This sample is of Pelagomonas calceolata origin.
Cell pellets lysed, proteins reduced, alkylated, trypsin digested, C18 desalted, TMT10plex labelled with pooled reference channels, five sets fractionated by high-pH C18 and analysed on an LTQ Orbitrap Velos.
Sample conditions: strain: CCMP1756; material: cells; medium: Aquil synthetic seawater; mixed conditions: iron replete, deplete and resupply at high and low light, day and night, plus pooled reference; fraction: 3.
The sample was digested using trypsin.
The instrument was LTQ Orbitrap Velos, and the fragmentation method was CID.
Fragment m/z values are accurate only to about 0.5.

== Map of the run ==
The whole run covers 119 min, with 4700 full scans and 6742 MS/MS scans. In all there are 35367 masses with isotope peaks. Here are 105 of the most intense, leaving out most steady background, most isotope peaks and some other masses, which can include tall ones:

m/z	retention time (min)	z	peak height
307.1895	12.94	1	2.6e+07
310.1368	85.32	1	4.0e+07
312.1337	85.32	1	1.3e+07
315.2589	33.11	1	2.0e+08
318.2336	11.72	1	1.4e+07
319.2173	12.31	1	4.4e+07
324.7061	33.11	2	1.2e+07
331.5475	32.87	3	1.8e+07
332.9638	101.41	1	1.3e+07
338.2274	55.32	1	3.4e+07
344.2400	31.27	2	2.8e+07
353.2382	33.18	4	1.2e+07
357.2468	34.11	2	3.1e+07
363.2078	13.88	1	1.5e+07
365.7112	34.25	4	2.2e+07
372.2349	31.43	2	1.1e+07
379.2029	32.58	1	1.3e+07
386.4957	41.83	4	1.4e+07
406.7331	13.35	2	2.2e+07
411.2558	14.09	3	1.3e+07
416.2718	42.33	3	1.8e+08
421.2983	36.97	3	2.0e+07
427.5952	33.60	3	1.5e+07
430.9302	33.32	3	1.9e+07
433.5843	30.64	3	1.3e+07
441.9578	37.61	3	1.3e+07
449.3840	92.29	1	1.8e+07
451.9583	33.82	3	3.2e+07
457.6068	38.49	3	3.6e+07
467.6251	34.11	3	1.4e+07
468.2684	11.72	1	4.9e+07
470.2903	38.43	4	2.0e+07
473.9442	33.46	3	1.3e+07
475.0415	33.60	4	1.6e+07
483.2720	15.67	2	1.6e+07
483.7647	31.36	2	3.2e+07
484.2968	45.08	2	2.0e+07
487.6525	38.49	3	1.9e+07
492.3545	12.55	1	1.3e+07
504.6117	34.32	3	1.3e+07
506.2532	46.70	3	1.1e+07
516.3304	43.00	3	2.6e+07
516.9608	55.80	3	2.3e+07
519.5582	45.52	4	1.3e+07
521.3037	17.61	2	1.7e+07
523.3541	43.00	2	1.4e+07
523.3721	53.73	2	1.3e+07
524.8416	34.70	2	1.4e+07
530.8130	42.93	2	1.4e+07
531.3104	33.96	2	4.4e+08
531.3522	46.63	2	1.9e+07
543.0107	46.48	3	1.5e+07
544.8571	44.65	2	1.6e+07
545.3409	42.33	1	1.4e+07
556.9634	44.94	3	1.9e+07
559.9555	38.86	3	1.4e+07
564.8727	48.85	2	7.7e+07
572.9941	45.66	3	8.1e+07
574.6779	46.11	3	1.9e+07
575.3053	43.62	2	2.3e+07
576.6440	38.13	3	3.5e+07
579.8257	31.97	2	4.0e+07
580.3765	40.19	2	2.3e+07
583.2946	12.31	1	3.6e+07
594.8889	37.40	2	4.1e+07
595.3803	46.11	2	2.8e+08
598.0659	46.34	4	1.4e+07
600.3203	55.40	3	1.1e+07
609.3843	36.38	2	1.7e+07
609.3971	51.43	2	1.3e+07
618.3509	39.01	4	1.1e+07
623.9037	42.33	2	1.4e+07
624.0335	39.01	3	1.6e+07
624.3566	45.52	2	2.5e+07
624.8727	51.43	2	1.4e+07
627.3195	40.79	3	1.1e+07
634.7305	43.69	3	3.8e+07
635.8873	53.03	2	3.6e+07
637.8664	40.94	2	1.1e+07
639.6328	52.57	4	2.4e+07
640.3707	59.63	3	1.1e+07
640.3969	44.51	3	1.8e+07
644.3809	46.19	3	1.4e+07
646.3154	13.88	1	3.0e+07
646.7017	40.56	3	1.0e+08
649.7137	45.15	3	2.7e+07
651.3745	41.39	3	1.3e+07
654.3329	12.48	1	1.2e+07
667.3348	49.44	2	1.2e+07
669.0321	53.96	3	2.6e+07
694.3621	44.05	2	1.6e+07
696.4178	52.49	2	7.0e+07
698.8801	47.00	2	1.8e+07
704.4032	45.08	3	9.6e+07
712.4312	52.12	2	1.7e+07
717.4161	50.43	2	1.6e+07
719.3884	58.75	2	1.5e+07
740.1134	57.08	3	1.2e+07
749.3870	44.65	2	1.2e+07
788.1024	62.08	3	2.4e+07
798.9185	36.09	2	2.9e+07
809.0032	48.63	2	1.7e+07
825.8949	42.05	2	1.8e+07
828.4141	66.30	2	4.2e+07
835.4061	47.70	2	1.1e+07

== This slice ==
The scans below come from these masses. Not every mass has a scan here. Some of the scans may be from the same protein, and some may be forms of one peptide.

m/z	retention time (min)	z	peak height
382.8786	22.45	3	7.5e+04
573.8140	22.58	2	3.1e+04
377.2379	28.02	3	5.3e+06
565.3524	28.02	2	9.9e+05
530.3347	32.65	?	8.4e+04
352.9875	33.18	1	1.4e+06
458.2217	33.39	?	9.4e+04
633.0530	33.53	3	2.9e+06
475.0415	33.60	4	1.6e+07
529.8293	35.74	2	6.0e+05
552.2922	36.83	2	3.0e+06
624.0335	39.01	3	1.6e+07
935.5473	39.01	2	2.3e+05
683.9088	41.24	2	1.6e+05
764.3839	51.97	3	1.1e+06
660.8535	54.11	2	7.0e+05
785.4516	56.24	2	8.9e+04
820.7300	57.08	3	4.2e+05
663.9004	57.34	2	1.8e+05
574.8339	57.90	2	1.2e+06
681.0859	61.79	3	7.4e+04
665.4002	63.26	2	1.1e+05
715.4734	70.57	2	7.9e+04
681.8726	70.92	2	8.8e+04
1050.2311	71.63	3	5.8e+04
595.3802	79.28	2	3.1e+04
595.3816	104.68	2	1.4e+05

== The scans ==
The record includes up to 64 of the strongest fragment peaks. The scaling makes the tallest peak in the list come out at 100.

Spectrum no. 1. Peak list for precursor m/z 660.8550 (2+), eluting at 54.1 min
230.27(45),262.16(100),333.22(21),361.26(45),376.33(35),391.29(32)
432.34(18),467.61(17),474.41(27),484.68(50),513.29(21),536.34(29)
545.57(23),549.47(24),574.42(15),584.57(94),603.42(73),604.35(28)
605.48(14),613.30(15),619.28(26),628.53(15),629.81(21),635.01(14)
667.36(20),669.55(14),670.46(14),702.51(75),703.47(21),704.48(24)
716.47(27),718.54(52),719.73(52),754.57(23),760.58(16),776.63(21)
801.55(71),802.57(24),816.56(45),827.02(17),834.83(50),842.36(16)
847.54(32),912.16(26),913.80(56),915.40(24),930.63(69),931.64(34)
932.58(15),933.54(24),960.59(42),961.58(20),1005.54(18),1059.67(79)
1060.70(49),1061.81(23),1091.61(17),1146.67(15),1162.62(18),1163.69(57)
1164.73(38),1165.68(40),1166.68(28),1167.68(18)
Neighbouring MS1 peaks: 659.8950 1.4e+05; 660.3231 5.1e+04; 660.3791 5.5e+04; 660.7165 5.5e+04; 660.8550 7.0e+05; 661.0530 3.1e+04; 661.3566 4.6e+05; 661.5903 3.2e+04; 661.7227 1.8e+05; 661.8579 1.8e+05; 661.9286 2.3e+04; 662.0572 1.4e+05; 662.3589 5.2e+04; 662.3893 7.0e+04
Peptide call: (+229.16)-MLEVVEESR [0.99]
Peak labels: [(262.16, "y(2)"), (391.29, "y(3)"), (619.28, "y(5)"), (718.54, "y(6)"), (847.54, "y(7)"), (960.59, "y(8)"), (361.26, "b(1)"), (474.41, "b(2)"), (603.42, "b(3)"), (702.51, "b(4)"), (801.55, "b(5)"), (930.63, "b(6)"), (1059.67, "b(7)"), (1146.67, "b(8)"), (333.22, "a(1)"), (604.35, "b(3) iso1"), (703.47, "b(4) iso1"), (802.57, "b(5) iso1"), (931.64, "b(6) iso1"), (961.58, "y(8) iso1"), (1060.70, "b(7) iso1")]

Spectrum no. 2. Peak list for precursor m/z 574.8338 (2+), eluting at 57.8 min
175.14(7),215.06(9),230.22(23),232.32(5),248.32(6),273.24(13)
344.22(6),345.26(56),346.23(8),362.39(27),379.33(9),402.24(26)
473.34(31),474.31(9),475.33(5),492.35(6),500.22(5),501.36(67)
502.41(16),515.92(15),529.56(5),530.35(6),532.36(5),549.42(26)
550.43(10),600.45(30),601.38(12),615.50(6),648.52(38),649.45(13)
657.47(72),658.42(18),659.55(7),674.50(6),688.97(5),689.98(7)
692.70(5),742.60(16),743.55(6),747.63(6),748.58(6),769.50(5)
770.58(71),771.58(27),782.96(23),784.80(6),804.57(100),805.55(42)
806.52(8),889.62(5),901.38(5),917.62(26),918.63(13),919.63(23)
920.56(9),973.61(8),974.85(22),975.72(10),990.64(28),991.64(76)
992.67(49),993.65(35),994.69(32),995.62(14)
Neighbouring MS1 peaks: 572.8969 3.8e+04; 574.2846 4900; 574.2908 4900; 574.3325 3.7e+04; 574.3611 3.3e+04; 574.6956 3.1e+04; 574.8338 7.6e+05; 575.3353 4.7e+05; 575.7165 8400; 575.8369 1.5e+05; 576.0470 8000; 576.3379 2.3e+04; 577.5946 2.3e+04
Peptide call: (+229.16)-DGVVGLFGR [0.99]
Peak labels: [(175.14, "y(1)"), (232.32, "y(2)"), (379.33, "y(3)"), (492.35, "y(4)"), (549.42, "y(5)"), (648.52, "y(6)"), (747.63, "y(7)"), (804.57, "y(8)"), (345.26, "b(1)"), (402.24, "b(2)"), (501.36, "b(3)"), (600.45, "b(4)"), (657.47, "b(5)"), (770.58, "b(6)"), (917.62, "b(7)"), (532.36, "y(5)-NH3"), (473.34, "a(3)"), (742.60, "a(6)"), (889.62, "a(7)"), (502.41, "b(3) iso1"), (550.43, "y(5) iso1"), (601.38, "b(4) iso1"), (649.45, "y(6) iso1"), (658.42, "b(5) iso1"), (771.58, "b(6) iso1"), (805.55, "y(8) iso1"), (918.63, "b(7) iso1")]

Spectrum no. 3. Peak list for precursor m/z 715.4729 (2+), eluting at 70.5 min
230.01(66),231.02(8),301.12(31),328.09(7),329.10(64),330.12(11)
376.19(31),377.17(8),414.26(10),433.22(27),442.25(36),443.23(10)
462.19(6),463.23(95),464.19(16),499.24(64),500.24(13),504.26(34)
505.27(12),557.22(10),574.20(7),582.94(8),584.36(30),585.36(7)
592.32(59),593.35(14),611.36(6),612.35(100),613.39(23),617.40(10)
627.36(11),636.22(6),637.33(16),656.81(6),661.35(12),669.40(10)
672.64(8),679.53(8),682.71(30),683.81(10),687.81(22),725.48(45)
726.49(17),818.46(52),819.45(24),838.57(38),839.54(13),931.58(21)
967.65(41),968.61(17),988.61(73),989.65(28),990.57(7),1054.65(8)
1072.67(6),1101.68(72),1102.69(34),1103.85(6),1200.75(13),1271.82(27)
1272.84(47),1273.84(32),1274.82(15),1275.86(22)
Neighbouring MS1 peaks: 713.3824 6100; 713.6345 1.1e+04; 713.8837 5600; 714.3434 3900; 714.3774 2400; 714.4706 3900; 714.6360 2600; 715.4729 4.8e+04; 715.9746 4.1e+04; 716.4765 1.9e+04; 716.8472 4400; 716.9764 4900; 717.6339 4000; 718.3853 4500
Peptide call: (+229.16)-VIGLILESK(+229.16) [0.99]
Peak labels: [(376.19, "y(1)"), (463.23, "y(2)"), (592.32, "y(3)"), (818.46, "y(5)"), (931.58, "y(6)"), (988.61, "y(7)"), (1101.68, "y(8)"), (329.10, "b(1)"), (442.25, "b(2)"), (499.24, "b(3)"), (612.35, "b(4)"), (725.48, "b(5)"), (838.57, "b(6)"), (967.65, "b(7)"), (1054.65, "b(8)"), (574.20, "y(3)-H2O"), (301.12, "a(1)"), (414.26, "a(2)"), (584.36, "a(4)"), (377.17, "y(1) iso1"), (443.23, "b(2) iso1"), (464.19, "y(2) iso1"), (500.24, "b(3) iso1"), (593.35, "y(3) iso1"), (613.39, "b(4) iso1"), (726.49, "b(5) iso1"), (819.45, "y(5) iso1"), (839.54, "b(6) iso1"), (968.61, "b(7) iso1"), (989.65, "y(7) iso1"), (1102.69, "y(8) iso1")]

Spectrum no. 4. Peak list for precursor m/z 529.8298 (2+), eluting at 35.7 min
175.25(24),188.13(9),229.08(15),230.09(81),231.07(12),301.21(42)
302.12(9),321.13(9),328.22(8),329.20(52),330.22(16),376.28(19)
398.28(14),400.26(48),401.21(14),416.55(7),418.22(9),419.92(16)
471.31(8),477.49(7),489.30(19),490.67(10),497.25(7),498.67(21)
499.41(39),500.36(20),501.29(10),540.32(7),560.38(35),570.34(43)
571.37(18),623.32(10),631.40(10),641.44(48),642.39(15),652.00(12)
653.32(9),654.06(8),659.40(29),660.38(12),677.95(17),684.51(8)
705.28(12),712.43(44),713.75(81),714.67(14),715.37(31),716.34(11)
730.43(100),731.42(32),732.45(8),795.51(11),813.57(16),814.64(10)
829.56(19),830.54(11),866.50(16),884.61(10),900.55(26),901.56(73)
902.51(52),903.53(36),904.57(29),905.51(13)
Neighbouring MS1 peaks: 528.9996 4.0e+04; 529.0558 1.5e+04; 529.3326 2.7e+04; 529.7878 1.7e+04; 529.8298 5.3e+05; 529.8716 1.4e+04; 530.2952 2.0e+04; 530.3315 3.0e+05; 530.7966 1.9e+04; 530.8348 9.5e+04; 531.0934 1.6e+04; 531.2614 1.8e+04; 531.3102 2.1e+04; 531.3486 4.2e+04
Peptide call: (+229.16)-VAVAAATAR [0.99]
Peak labels: [(175.25, "y(1)"), (418.22, "y(4)"), (489.30, "y(5)"), (560.38, "y(6)"), (659.40, "y(7)"), (730.43, "y(8)"), (329.20, "b(1)"), (400.26, "b(2)"), (499.41, "b(3)"), (570.34, "b(4)"), (641.44, "b(5)"), (712.43, "b(6)"), (813.57, "b(7)"), (884.61, "b(8)"), (795.51, "b(7)-H2O"), (866.50, "b(8)-H2O"), (301.21, "a(1)"), (684.51, "a(6)"), (471.31, "a(3) or y(5)-H2O"), (571.37, "b(4) iso1"), (660.38, "y(7) iso1"), (731.42, "y(8) iso1"), (814.64, "b(7) iso1")]

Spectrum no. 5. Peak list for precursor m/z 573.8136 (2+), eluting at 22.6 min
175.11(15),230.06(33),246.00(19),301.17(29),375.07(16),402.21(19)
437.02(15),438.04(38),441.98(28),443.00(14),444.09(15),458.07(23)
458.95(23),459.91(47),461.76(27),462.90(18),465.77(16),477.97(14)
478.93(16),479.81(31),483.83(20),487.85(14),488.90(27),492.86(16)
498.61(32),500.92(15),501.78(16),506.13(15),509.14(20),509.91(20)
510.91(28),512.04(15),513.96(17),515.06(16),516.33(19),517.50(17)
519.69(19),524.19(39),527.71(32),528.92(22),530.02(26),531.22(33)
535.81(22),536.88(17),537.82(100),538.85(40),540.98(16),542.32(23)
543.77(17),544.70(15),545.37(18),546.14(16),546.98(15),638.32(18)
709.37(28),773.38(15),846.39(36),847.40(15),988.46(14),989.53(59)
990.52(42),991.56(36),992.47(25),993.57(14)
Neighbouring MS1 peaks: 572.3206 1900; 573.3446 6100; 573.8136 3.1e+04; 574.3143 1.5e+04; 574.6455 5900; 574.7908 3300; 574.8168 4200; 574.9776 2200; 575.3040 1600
Peptide call: (+229.16)-AHAFTGSAR [0.90]
Peak labels: [(175.11, "y(1)"), (246.00, "y(2)"), (638.32, "y(6)"), (709.37, "y(7)"), (846.39, "y(8)"), (301.17, "b(1)"), (438.04, "b(2)"), (509.14, "b(3)"), (847.40, "y(8) iso1")]

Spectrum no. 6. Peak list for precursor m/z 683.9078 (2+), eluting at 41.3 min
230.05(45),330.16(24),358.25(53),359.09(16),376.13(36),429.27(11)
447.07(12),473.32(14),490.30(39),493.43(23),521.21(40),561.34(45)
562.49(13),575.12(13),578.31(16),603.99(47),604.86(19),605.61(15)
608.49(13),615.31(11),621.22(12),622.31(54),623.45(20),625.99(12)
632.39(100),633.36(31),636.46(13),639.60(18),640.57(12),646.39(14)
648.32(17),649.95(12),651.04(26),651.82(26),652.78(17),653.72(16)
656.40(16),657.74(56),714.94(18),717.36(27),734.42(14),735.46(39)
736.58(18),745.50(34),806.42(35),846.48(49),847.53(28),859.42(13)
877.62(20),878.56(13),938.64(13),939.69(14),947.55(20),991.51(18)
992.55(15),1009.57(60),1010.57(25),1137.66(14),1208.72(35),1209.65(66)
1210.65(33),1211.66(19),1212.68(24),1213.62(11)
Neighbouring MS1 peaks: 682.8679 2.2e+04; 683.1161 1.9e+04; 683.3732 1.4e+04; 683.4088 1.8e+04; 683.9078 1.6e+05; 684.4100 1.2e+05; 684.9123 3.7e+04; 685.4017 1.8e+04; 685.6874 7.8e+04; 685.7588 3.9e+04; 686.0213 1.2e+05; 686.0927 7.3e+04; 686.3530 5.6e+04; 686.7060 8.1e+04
Peptide call: (+229.16)-QYTIAANK(+229.16) [0.99]
Peak labels: [(376.13, "y(1)"), (490.30, "y(2)"), (561.34, "y(3)"), (632.39, "y(4)"), (745.50, "y(5)"), (846.48, "y(6)"), (1009.57, "y(7)"), (358.25, "b(1)"), (521.21, "b(2)"), (622.31, "b(3)"), (735.46, "b(4)"), (806.42, "b(5)"), (877.62, "b(6)"), (991.51, "b(7)"), (473.32, "y(2)-NH3"), (615.31, "y(4)-NH3"), (717.36, "b(4)-H2O"), (859.42, "b(6)-H2O"), (330.16, "a(1)"), (359.09, "b(1) iso1"), (562.49, "y(3) iso1"), (623.45, "b(3) iso1"), (633.36, "y(4) iso1"), (736.58, "b(4) iso1"), (847.53, "y(6) iso1"), (878.56, "b(6) iso1"), (1010.57, "y(7) iso1")]

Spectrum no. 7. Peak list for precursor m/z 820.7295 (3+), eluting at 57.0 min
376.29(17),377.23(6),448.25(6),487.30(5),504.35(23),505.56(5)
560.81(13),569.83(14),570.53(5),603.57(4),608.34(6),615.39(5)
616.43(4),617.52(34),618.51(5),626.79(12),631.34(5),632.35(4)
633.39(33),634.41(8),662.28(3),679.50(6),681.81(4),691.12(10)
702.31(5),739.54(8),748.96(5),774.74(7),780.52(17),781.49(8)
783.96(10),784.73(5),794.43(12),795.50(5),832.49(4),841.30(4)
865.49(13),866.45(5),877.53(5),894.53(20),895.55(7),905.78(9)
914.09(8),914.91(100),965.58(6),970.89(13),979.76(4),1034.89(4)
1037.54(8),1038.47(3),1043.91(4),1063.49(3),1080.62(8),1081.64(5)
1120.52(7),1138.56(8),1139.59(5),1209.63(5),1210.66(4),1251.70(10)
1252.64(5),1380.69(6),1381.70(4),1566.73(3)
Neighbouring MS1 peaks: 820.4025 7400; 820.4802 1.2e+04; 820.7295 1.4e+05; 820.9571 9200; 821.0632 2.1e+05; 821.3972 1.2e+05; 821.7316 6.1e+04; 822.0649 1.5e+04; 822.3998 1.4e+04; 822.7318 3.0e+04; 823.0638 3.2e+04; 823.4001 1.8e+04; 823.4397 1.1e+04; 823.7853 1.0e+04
Peptide call: (+229.16)-FAC(+57.02)ADAGDTLEDANFEQK(+229.16) [0.99]
Peak labels: [(376.29, "y(1)"), (504.35, "y(2)"), (633.39, "y(3)"), (780.52, "y(4)"), (894.53, "y(5)"), (965.58, "y(6)"), (1080.62, "y(7)"), (1209.63, "y(8)"), (448.25, "b(2)"), (608.34, "b(3)"), (679.50, "b(4)"), (794.43, "b(5)"), (865.49, "b(6)"), (1037.54, "b(8)"), (1138.56, "b(9)"), (569.83, "b(9)^2"), (1251.70, "b(10)"), (626.79, "b(10)^2"), (1380.69, "b(11)"), (691.12, "b(11)^2"), (1566.73, "b(13)"), (783.96, "b(13)^2"), (615.39, "y(3)-H2O"), (877.53, "y(5)-NH3"), (1120.52, "b(9)-H2O"), (560.81, "b(9)-H2O^2"), (617.52, "b(10)-H2O^2"), (739.54, "b(12)-H2O^2"), (634.41, "y(3) iso1"), (781.49, "y(4) iso1"), (795.50, "b(5) iso1"), (866.45, "b(6) iso1"), (895.55, "y(5) iso1"), (1038.47, "b(8) iso1"), (1081.64, "y(7) iso1"), (1139.59, "b(9) iso1"), (1210.66, "y(8) iso1"), (1252.64, "b(10) iso1"), (1381.70, "b(11) iso1")]

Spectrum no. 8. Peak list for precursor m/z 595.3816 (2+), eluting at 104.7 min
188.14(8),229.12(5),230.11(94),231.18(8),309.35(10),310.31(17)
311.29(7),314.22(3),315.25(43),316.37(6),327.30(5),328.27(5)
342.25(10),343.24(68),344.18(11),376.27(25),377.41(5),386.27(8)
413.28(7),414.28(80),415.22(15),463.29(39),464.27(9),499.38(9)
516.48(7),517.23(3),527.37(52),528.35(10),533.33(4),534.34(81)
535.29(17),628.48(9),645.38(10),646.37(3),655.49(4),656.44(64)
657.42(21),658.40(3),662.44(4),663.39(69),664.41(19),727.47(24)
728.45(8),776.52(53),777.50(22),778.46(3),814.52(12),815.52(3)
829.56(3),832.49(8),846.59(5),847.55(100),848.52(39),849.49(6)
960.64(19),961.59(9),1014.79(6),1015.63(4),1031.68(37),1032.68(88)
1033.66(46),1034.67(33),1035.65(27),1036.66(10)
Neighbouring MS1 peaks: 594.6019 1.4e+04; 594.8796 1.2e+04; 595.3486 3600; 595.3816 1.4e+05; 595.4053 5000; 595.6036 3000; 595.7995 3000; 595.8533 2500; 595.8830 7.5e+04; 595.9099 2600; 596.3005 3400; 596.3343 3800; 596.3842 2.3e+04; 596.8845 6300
Peptide call: (+229.16)-IALEASK(+229.16) [0.99]
Peak labels: [(376.27, "y(1)"), (463.29, "y(2)"), (534.34, "y(3)"), (663.39, "y(4)"), (776.52, "y(5)"), (847.55, "y(6)"), (343.24, "b(1)"), (414.28, "b(2)"), (527.37, "b(3)"), (656.44, "b(4)"), (727.47, "b(5)"), (814.52, "b(6)"), (516.48, "y(3)-H2O"), (517.23, "y(3)-NH3"), (645.38, "y(4)-H2O"), (829.56, "y(6)-H2O"), (315.25, "a(1)"), (386.27, "a(2)"), (499.38, "a(3)"), (377.41, "y(1) iso1"), (415.22, "b(2) iso1"), (464.27, "y(2) iso1"), (528.35, "b(3) iso1"), (535.29, "y(3) iso1"), (657.42, "b(4) iso1"), (664.41, "y(4) iso1"), (728.45, "b(5) iso1"), (777.50, "y(5) iso1"), (815.52, "b(6) iso1"), (848.52, "y(6) iso1")]

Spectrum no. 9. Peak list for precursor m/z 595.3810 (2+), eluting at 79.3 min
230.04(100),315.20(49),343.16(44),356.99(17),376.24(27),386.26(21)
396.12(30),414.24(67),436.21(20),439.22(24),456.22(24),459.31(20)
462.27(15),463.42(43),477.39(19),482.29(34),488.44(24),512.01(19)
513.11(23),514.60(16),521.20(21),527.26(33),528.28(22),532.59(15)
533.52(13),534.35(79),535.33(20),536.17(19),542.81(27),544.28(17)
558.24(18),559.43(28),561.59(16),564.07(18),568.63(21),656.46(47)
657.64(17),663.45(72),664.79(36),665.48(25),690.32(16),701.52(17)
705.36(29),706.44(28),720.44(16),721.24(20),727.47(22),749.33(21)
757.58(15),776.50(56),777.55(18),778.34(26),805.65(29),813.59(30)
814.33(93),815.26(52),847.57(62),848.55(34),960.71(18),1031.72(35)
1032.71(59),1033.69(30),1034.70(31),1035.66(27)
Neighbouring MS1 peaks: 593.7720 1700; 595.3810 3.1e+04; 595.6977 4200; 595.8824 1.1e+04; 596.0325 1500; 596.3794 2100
Same precursor as scan 8, but 25 min earlier. The peaks in common include that scan's b(5), b(6), y(1), y(2), y(3), y(4), y(5) and y(6).
Peptide call: (+229.16)-IALEASK(+229.16) [0.99]
Peak labels: [(376.24, "y(1)"), (463.42, "y(2)"), (534.35, "y(3)"), (663.45, "y(4)"), (776.50, "y(5)"), (847.57, "y(6)"), (343.16, "b(1)"), (414.24, "b(2)"), (527.26, "b(3)"), (656.46, "b(4)"), (727.47, "b(5)"), (814.33, "b(6)"), (315.20, "a(1)"), (386.26, "a(2)"), (535.33, "y(3) iso1"), (657.64, "b(4) iso1"), (777.55, "y(5) iso1"), (815.26, "b(6) iso1"), (848.55, "y(6) iso1")]

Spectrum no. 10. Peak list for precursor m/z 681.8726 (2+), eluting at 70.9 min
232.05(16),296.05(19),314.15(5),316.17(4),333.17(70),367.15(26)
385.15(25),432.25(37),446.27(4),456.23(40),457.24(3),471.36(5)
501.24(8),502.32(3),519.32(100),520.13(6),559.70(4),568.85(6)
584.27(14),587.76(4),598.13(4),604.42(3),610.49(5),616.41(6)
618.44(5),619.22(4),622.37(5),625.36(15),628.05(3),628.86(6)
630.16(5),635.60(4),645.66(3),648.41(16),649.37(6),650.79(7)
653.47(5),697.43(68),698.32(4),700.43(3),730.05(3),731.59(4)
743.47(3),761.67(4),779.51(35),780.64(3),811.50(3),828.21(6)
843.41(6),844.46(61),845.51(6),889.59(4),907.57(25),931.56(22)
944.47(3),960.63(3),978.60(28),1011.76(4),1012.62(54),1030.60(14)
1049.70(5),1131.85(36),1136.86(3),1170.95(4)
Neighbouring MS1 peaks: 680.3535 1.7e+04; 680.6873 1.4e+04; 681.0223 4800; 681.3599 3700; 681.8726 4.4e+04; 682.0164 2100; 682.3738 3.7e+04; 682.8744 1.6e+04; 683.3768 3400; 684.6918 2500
Peptide call: (+42.01)-ALSAAQLFSVTGR [0.99]
Peak labels: [(232.05, "y(2)"), (333.17, "y(3)"), (432.25, "y(4)"), (519.32, "y(5)"), (779.51, "y(7)"), (907.57, "y(8)"), (978.60, "y(9)"), (1049.70, "y(10)"), (568.85, "y(11)^2"), (625.36, "y(12)^2"), (314.15, "b(3)"), (385.15, "b(4)"), (456.23, "b(5)"), (584.27, "b(6)"), (697.43, "b(7)"), (844.46, "b(8)"), (931.56, "b(9)"), (1030.60, "b(10)"), (316.17, "y(3)-NH3"), (501.24, "y(5)-H2O"), (648.41, "y(6)-H2O"), (889.59, "y(8)-H2O"), (960.63, "y(9)-H2O"), (296.05, "b(3)-H2O"), (367.15, "b(4)-H2O"), (1012.62, "b(10)-H2O"), (457.24, "b(5) iso1"), (520.13, "y(5) iso1"), (698.32, "b(7) iso1"), (780.64, "y(7) iso1"), (845.51, "b(8) iso1")]

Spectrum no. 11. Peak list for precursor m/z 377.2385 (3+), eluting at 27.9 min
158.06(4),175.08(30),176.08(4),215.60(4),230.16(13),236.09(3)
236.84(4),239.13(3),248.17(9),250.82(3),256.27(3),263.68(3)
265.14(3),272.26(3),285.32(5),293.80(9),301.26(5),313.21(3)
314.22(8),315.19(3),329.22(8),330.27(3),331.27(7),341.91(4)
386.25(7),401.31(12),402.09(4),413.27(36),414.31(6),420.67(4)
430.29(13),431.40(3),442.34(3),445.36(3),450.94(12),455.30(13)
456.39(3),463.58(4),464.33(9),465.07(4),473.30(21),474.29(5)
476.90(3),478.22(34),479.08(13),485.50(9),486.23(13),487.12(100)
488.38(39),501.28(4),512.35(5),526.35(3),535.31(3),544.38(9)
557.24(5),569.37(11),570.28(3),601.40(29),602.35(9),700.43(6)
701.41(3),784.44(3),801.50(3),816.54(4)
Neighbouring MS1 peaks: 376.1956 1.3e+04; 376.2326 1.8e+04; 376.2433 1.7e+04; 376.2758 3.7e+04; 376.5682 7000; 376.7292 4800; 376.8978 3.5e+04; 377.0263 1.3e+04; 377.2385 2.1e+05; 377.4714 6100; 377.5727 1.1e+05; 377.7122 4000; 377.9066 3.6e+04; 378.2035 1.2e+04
Peptide call: (+229.16)-VGSAGVVRR [0.99]
Peak labels: [(175.08, "y(1)"), (331.27, "y(2)"), (430.29, "y(3)"), (265.14, "y(4)^2"), (293.80, "y(5)^2"), (801.50, "y(8)"), (401.31, "y(8)^2"), (386.25, "b(2)"), (473.30, "b(3)"), (544.38, "b(4)"), (601.40, "b(5)"), (700.43, "b(6)"), (478.22, "b(8)^2"), (158.06, "y(1)-NH3"), (313.21, "y(2)-H2O"), (314.22, "y(2)-NH3"), (413.27, "y(3)-NH3"), (569.37, "y(5)-NH3"), (455.30, "b(3)-H2O"), (526.35, "b(4)-H2O"), (445.36, "a(3)"), (329.22, "b(1) or y(6)^2"), (414.31, "y(3)-NH3 iso1"), (431.40, "y(3) iso1"), (456.39, "b(3)-H2O iso1"), (474.29, "b(3) iso1"), (570.28, "y(5)-NH3 iso1"), (602.35, "b(5) iso1"), (701.41, "b(6) iso1")]

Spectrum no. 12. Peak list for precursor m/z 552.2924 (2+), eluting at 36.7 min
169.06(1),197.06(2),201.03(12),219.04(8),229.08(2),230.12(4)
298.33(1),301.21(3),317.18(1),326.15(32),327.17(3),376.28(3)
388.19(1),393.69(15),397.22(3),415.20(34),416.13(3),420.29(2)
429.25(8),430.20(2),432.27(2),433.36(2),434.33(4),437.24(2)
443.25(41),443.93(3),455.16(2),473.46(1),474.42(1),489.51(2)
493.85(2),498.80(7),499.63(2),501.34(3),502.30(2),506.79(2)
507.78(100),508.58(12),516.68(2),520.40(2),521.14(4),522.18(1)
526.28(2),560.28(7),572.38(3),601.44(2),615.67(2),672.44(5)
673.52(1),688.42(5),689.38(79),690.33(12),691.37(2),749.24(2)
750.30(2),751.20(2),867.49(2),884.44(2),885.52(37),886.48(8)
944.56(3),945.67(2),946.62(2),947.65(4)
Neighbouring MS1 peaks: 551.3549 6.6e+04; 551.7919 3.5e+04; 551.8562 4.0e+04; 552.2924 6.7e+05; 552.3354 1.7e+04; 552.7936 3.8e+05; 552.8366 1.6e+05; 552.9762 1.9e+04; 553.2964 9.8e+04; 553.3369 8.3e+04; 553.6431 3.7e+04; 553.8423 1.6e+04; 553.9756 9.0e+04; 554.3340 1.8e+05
Peptide call: (+229.16)-TTQEPVEA [0.55]
Peak labels: [(219.04, "y(2)"), (415.20, "y(4)"), (560.28, "b(3)"), (689.38, "b(4)"), (885.52, "b(6)"), (201.03, "y(2)-H2O"), (397.22, "y(4)-H2O"), (867.49, "b(6)-H2O"), (416.13, "y(4) iso1"), (690.33, "b(4) iso1"), (886.48, "b(6) iso1")]

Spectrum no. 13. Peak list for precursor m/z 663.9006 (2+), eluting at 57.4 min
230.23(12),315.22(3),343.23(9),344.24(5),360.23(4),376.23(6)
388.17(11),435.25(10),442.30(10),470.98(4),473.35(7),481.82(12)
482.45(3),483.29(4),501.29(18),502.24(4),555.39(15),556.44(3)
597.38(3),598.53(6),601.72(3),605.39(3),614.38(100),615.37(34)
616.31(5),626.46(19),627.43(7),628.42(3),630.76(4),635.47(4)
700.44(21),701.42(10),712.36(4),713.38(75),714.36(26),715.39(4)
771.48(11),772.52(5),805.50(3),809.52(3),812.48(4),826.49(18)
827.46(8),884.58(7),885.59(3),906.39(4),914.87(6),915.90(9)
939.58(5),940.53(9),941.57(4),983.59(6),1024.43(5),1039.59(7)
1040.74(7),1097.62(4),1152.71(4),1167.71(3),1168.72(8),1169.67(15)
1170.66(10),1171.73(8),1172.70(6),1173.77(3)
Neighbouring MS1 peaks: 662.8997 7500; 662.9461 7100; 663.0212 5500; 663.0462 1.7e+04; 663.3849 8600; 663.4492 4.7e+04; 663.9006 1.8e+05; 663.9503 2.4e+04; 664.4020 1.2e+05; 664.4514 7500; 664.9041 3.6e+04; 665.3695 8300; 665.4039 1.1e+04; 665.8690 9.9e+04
Peptide call: (+229.16)-GTLPDVGAVLR [0.99]
Peak labels: [(614.38, "y(6)"), (826.49, "y(8)"), (939.58, "y(9)"), (388.17, "b(2)"), (501.29, "b(3)"), (713.38, "b(5)"), (812.48, "b(6)"), (940.53, "b(8)"), (1039.59, "b(9)"), (1152.71, "b(10)"), (597.38, "y(6)-NH3"), (712.36, "y(7)-NH3"), (809.52, "y(8)-NH3"), (483.29, "b(3)-H2O"), (360.23, "a(2)"), (473.35, "a(3)"), (502.24, "b(3) iso1"), (615.37, "y(6) iso1"), (714.36, "b(5) iso1"), (827.46, "y(8) iso1"), (941.57, "b(8) iso1")]

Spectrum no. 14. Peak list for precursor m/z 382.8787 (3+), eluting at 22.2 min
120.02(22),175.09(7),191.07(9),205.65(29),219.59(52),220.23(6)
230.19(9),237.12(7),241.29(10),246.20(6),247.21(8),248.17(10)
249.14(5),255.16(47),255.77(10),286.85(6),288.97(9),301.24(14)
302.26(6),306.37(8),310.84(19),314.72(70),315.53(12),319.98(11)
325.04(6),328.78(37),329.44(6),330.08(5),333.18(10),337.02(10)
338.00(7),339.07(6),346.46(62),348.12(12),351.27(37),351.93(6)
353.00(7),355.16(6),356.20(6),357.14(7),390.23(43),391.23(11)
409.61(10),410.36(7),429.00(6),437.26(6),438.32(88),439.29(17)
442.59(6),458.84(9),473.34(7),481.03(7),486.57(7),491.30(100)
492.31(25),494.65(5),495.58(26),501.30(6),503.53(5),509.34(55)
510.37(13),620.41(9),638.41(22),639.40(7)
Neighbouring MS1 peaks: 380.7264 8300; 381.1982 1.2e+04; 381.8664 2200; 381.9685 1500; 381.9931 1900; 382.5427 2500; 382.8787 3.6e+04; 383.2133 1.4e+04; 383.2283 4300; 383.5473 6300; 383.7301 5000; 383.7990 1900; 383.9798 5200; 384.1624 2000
The same neutral mass as scan 5, at another charge and at about the same time. Shared peaks include that scan's b(1), b(2), b(3) and y(1).
Peptide call: (+229.16)-AHAFTGSAR [0.99]
Peak labels: [(175.09, "y(1)"), (333.18, "y(3)"), (390.23, "y(4)"), (491.30, "y(5)"), (301.24, "b(1)"), (438.32, "b(2)"), (219.59, "b(2)^2"), (509.34, "b(3)"), (255.16, "b(3)^2"), (328.78, "b(4)^2"), (310.84, "y(6)-H2O^2"), (319.98, "y(6)^2 or b(4)-H2O^2"), (638.41, "y(6) or b(4)-H2O"), (120.02, "imm F"), (391.23, "y(4) iso1"), (439.29, "b(2) iso1"), (492.31, "y(5) iso1"), (510.37, "b(3) iso1")]

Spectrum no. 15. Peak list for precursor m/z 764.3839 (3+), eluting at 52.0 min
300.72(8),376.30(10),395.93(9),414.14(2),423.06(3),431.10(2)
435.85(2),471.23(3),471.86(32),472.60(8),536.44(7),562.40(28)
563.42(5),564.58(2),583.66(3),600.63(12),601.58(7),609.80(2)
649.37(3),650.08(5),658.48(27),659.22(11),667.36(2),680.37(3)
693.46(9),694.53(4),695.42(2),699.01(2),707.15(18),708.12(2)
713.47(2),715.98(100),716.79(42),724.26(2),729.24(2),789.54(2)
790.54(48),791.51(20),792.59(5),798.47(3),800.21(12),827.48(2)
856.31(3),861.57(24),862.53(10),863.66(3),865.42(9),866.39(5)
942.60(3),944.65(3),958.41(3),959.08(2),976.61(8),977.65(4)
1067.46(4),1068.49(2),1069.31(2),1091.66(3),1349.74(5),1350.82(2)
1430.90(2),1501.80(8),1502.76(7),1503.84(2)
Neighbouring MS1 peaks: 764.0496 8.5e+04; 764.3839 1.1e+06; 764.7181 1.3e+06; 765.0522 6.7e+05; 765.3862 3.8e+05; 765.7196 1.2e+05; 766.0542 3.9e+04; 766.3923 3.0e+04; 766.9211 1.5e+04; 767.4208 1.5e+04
Peptide call: (+229.16)-RVDINDEEDDAPMWK(+229.16) [0.99]
Peak labels: [(376.30, "y(1)"), (562.40, "y(2)"), (693.46, "y(3)"), (790.54, "y(4)"), (395.93, "y(4)^2"), (861.57, "y(5)"), (976.61, "y(6)"), (1091.66, "y(7)"), (1349.74, "y(9)"), (300.72, "b(3)^2"), (713.47, "b(4)"), (827.48, "b(5)"), (942.60, "b(6)"), (471.86, "b(6)^2"), (536.44, "b(7)^2"), (658.48, "b(9)^2"), (715.98, "b(10)^2"), (1501.80, "b(11)"), (800.21, "b(12)^2"), (865.42, "b(13)^2"), (944.65, "y(14)-H2O^2"), (649.37, "b(9)-H2O^2"), (707.15, "b(10)-H2O^2"), (600.63, "b(3) or b(8)^2"), (563.42, "y(2) iso1"), (694.53, "y(3) iso1"), (791.51, "y(4) iso1"), (862.53, "y(5) iso1"), (977.65, "y(6) iso1"), (1350.82, "y(9) iso1"), (1502.76, "b(11) iso1")]

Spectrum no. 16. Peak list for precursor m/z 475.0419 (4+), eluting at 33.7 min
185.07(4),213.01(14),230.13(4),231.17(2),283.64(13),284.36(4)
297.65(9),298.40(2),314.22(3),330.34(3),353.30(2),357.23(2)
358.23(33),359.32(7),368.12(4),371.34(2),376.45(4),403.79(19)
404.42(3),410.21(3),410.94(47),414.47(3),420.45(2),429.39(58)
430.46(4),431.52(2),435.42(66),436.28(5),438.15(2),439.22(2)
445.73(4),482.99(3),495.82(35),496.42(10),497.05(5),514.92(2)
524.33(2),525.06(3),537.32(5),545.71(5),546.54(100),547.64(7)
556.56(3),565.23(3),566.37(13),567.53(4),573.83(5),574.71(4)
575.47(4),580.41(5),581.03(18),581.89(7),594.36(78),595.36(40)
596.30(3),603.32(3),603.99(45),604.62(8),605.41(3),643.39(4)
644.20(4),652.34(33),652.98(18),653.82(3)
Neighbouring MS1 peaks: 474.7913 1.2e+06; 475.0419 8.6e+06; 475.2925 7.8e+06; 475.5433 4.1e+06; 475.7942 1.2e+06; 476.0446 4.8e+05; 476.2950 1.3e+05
Peptide call: (+229.16)-QVHPDTGISK(+229.16)K(+229.16) [0.99]
Peak labels: [(410.94, "y(3)^2"), (495.82, "y(5)^2"), (546.54, "y(6)^2"), (603.99, "y(7)^2"), (652.34, "y(8)^2"), (435.42, "y(8)^3"), (358.23, "b(1)"), (594.36, "b(3)"), (297.65, "b(3)^2"), (403.79, "b(5)^2"), (429.39, "a(2)"), (566.37, "a(3)"), (595.36, "b(3) iso1")]

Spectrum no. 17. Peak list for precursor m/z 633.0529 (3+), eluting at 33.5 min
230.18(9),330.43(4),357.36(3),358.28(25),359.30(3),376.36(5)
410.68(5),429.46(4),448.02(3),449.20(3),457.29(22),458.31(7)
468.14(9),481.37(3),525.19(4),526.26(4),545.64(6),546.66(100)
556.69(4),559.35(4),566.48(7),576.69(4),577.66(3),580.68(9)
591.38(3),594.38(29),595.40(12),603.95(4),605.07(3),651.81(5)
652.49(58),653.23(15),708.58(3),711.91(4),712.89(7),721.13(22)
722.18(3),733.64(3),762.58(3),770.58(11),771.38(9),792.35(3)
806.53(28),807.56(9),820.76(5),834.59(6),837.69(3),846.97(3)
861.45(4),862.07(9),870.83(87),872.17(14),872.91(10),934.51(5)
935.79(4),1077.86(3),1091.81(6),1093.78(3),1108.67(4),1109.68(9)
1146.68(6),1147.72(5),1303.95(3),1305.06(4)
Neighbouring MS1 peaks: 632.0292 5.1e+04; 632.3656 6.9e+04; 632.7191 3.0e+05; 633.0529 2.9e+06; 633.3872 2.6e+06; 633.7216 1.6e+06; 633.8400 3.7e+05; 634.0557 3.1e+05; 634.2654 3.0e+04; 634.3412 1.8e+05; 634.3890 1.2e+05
Same neutral mass as scan 16, at another charge and at about the same time. The peaks in common include scan 16's b(1), b(3), y(6)^2, y(7)^2 and y(8)^2.
Peptide call: (+229.16)-QVHPDTGISK(+229.16)K(+229.16) [0.99]
Peak labels: [(376.36, "y(1)"), (733.64, "y(2)"), (820.76, "y(3)"), (1091.81, "y(6)"), (546.66, "y(6)^2"), (603.95, "y(7)^2"), (1303.95, "y(8)"), (652.49, "y(8)^2"), (721.13, "y(9)^2"), (770.58, "y(10)^2"), (358.28, "b(1)"), (457.29, "b(2)"), (594.38, "b(3)"), (806.53, "b(5)"), (1146.68, "b(9)-H2O"), (566.48, "a(3)"), (458.31, "b(2) iso1"), (595.40, "b(3) iso1"), (807.56, "b(5) iso1"), (1147.72, "b(9)-H2O iso1")]

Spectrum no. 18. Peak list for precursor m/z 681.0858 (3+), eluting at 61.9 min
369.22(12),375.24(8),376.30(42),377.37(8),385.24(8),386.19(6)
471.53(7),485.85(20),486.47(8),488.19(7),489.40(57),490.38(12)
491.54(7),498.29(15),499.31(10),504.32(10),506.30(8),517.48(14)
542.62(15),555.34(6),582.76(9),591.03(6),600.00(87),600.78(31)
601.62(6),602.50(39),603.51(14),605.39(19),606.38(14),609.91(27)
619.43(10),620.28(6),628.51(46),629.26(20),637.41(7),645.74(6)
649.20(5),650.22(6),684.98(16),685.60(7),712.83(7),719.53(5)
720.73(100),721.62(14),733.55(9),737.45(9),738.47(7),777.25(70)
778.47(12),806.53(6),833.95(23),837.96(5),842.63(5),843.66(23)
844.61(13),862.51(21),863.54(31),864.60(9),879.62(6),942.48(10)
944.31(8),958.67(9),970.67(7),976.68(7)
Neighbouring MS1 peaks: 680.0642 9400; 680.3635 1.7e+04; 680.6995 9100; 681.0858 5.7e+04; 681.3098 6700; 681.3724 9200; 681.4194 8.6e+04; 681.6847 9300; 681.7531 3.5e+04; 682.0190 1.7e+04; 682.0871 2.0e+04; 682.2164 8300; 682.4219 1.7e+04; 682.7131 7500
Peptide call: (+229.16)-RVEEVQIDGLALLK(+229.16) [0.99]
Peak labels: [(376.30, "y(1)"), (489.40, "y(2)"), (602.50, "y(3)"), (843.66, "y(6)"), (958.67, "y(7)"), (650.22, "y(10)^2"), (842.63, "b(5)"), (970.67, "b(6)"), (485.85, "b(6)^2"), (542.62, "b(7)^2"), (600.00, "b(8)^2"), (628.51, "b(9)^2"), (684.98, "b(10)^2"), (720.73, "b(11)^2"), (777.25, "b(12)^2"), (833.95, "b(13)^2"), (619.43, "b(9)-H2O^2"), (377.37, "y(1) iso1"), (490.38, "y(2) iso1"), (603.51, "y(3) iso1"), (844.61, "y(6) iso1")]

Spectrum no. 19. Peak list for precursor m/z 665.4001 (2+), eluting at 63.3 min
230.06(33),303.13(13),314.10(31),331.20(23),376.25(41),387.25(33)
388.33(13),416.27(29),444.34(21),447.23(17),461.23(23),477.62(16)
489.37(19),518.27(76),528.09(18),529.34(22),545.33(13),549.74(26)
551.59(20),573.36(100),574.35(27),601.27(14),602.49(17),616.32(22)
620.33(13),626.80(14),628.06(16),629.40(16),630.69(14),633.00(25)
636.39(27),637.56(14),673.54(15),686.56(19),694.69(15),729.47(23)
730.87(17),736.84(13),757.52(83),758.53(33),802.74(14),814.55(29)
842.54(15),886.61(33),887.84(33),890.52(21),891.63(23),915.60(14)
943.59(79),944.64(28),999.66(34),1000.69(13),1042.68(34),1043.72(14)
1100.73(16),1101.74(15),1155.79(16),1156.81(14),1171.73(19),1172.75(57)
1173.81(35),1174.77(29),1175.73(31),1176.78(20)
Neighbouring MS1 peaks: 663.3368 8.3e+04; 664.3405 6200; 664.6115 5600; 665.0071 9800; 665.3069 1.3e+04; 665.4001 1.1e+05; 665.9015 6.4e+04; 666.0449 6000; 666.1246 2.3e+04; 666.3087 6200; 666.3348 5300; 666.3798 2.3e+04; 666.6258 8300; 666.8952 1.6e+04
Peptide call: (+229.16)-TLEALGEVLR [0.99]
Peak labels: [(387.25, "y(3)"), (686.56, "y(6)"), (757.52, "y(7)"), (886.61, "y(8)"), (999.66, "y(9)"), (331.20, "b(1)"), (444.34, "b(2)"), (814.55, "b(6)"), (943.59, "b(7)"), (1042.68, "b(8)"), (1155.79, "b(9)"), (416.27, "a(2)"), (545.33, "a(3)"), (915.60, "a(7)"), (573.36, "y(5) or b(3)"), (758.53, "y(7) iso1"), (944.64, "b(7) iso1"), (1000.69, "y(9) iso1"), (1043.72, "b(8) iso1"), (1156.81, "b(9) iso1")]

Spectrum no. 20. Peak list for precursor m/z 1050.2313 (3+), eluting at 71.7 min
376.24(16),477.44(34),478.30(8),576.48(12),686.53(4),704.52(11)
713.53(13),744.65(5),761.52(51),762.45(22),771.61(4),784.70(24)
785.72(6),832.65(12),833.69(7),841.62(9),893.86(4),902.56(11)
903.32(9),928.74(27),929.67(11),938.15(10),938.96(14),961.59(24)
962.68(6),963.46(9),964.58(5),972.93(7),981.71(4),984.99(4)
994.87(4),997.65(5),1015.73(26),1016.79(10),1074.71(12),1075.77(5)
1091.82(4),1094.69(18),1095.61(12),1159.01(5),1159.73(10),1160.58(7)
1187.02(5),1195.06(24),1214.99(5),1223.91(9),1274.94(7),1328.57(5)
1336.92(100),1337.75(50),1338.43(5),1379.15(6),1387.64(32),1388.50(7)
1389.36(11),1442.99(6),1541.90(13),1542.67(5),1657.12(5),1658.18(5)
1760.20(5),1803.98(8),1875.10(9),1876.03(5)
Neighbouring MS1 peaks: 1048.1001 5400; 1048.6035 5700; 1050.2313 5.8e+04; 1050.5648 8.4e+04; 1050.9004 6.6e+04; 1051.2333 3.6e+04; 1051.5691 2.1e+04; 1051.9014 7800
Peptide call: (+229.16)-LEQLAGSSPNSEVDFASLLEAGQVTK(+229.16) [0.99]
Peak labels: [(376.24, "y(1)"), (477.44, "y(2)"), (576.48, "y(3)"), (704.52, "y(4)"), (761.52, "y(5)"), (832.65, "y(6)"), (961.59, "y(7)"), (1074.71, "y(8)"), (1274.94, "y(10)"), (713.53, "b(4)"), (784.70, "b(5)"), (841.62, "b(6)"), (928.74, "b(7)"), (1015.73, "b(8)"), (1442.99, "b(12)"), (1541.90, "b(13)"), (771.61, "b(13)^2"), (1803.98, "b(15)"), (902.56, "b(15)^2"), (1875.10, "b(16)"), (938.15, "b(16)^2"), (981.71, "b(17)^2"), (1195.06, "b(21)^2"), (1336.92, "b(24)^2"), (1387.64, "b(25)^2"), (686.53, "y(4)-H2O"), (997.65, "b(8)-H2O"), (1094.69, "b(19)^2 or b(9)-H2O"), (478.30, "y(2) iso1"), (762.45, "y(5) iso1"), (785.72, "b(5) iso1"), (833.69, "y(6) iso1"), (929.67, "b(7) iso1"), (962.68, "y(7) iso1"), (1016.79, "b(8) iso1"), (1075.77, "y(8) iso1"), (1876.03, "b(16) iso1")]

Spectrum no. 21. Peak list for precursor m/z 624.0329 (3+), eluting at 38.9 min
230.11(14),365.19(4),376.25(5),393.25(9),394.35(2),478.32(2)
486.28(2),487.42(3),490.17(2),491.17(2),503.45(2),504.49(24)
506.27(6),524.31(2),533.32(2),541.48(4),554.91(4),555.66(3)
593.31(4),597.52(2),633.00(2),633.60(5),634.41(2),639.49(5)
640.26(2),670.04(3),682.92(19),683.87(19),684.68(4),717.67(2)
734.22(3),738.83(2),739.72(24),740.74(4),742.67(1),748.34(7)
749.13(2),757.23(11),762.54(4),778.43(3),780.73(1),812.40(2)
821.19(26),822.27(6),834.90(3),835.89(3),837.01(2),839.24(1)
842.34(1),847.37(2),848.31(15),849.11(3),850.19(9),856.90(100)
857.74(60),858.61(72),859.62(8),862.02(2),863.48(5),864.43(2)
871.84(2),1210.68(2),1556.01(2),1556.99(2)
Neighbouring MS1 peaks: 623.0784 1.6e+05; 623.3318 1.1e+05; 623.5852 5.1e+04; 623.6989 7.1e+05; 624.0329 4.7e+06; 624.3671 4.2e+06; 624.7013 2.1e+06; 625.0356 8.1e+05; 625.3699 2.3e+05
Peptide call: (+229.16)-YLSGK(+229.16)TEEQK(+229.16) [0.99]
Peak labels: [(376.25, "y(1)"), (762.54, "y(4)"), (863.48, "y(5)"), (639.49, "y(7)^2"), (682.92, "y(8)^2"), (739.72, "y(9)^2"), (393.25, "b(1)"), (506.27, "b(2)"), (593.31, "b(3)"), (554.91, "b(6)^2"), (365.19, "a(1)"), (504.49, "b(5)^2 or y(2)"), (394.35, "b(1) iso1"), (864.43, "y(5) iso1")]

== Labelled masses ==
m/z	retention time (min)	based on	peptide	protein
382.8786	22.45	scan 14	(+229.16)-AHAFTGSAR	Large ribosomal subunit protein uL15/eL18 domain-containing protein (A0A7S3ZVT1)
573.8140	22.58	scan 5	(+229.16)-AHAFTGSAR	Large ribosomal subunit protein uL15/eL18 domain-containing protein (A0A7S3ZVT1)
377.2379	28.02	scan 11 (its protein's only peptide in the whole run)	(+229.16)-VGSAGVVRR	Small ribosomal subunit protein uS7 domain-containing protein (A0A8J2SCV5) (rests on one peptide)
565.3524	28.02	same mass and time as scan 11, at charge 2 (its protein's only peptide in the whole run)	(+229.16)-VGSAGVVRR	Small ribosomal subunit protein uS7 domain-containing protein (A0A8J2SCV5) (rests on one peptide)
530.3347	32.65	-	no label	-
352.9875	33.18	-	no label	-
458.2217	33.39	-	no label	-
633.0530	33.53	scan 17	(+229.16)-QVHPDTGISK(+229.16)K(+229.16)	Histone H2B (A0A8J2WQN5)
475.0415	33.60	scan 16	(+229.16)-QVHPDTGISK(+229.16)K(+229.16)	Histone H2B (A0A8J2WQN5)
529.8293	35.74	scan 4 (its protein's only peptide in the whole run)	(+229.16)-VAVAAATAR	Translin (A0A7S4EC85) (rests on one peptide)
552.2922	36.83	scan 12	(+229.16)-TTQEPVEA (uncertain)	Large ribosomal subunit protein uL15/eL18 domain-containing protein (A0A7S3ZVT1), if the peptide is right
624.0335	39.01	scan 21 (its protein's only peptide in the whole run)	(+229.16)-YLSGK(+229.16)TEEQK(+229.16)	Uncharacterized protein (A0A7S3ZS86) (rests on one peptide)
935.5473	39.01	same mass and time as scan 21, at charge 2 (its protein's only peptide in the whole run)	(+229.16)-YLSGK(+229.16)TEEQK(+229.16)	Uncharacterized protein (A0A7S3ZS86) (rests on one peptide)
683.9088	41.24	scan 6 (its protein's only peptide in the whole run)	(+229.16)-QYTIAANK(+229.16)	30S ribosomal protein S15 (A0A7S4A3Z3) (rests on one peptide)
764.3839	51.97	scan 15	(+229.16)-RVDINDEEDDAPMWK(+229.16)	MPN domain-containing protein (A0A6S8TAE2)
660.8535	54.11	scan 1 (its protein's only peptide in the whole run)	(+229.16)-MLEVVEESR	Tubulin-specific chaperone A (A0A8J2SUD0) (rests on one peptide)
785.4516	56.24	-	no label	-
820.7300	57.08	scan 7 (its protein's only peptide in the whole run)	(+229.16)-FAC(+57.02)ADAGDTLEDANFEQK(+229.16)	leucine--tRNA ligase (A0A7S3ZVS9) (rests on one peptide)
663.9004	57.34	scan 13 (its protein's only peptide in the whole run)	(+229.16)-GTLPDVGAVLR	S1 motif domain-containing protein (A0A8J2WRH2) (rests on one peptide)
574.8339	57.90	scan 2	(+229.16)-DGVVGLFGR	ADP,ATP carrier protein (A0A7S4A4T1)
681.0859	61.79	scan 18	(+229.16)-RVEEVQIDGLALLK(+229.16)	MPN domain-containing protein (A0A6S8TAE2)
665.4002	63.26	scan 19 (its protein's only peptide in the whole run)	(+229.16)-TLEALGEVLR	Kinesin light chain (A0A7S4A781) (rests on one peptide)
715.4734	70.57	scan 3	(+229.16)-VIGLILESK(+229.16)	30S ribosomal protein S20, chloroplastic (A0A7S3ZJE4)
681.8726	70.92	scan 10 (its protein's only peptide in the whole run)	(+42.01)-ALSAAQLFSVTGR	Uncharacterized protein (A0A7S4ED80) (rests on one peptide)
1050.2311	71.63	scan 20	(+229.16)-LEQLAGSSPNSEVDFASLLEAGQVTK(+229.16)	Large ribosomal subunit protein uL15/eL18 domain-containing protein (A0A7S3ZVT1)
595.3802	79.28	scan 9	(+229.16)-IALEASK(+229.16)	Histone H2B (A0A8J2WQN5)
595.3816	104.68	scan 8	(+229.16)-IALEASK(+229.16)	Histone H2B (A0A8J2WQN5)

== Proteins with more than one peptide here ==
- Scans 5, 14 and 20: 2 peptides of Large ribosomal subunit protein uL15/eL18 domain-containing protein (PCAL00307_LOCUS11067, A0A7S3ZVT1). These scans cover residues 140-165 and 190-198 of its 221 residues. Scan 12 may belong here too.
- Scans 8, 9, 16 and 17: 2 peptides of Histone H2B (PECAL_1P13530, A0A8J2WQN5). These scans cover residues 39-49 and 65-71 of its 116 residues.
- Scans 15 and 18: 2 peptides of MPN domain-containing protein (PCAL00307_LOCUS5925, A0A6S8TAE2). These scans cover residues 17-30 and 266-280 of its 325 residues.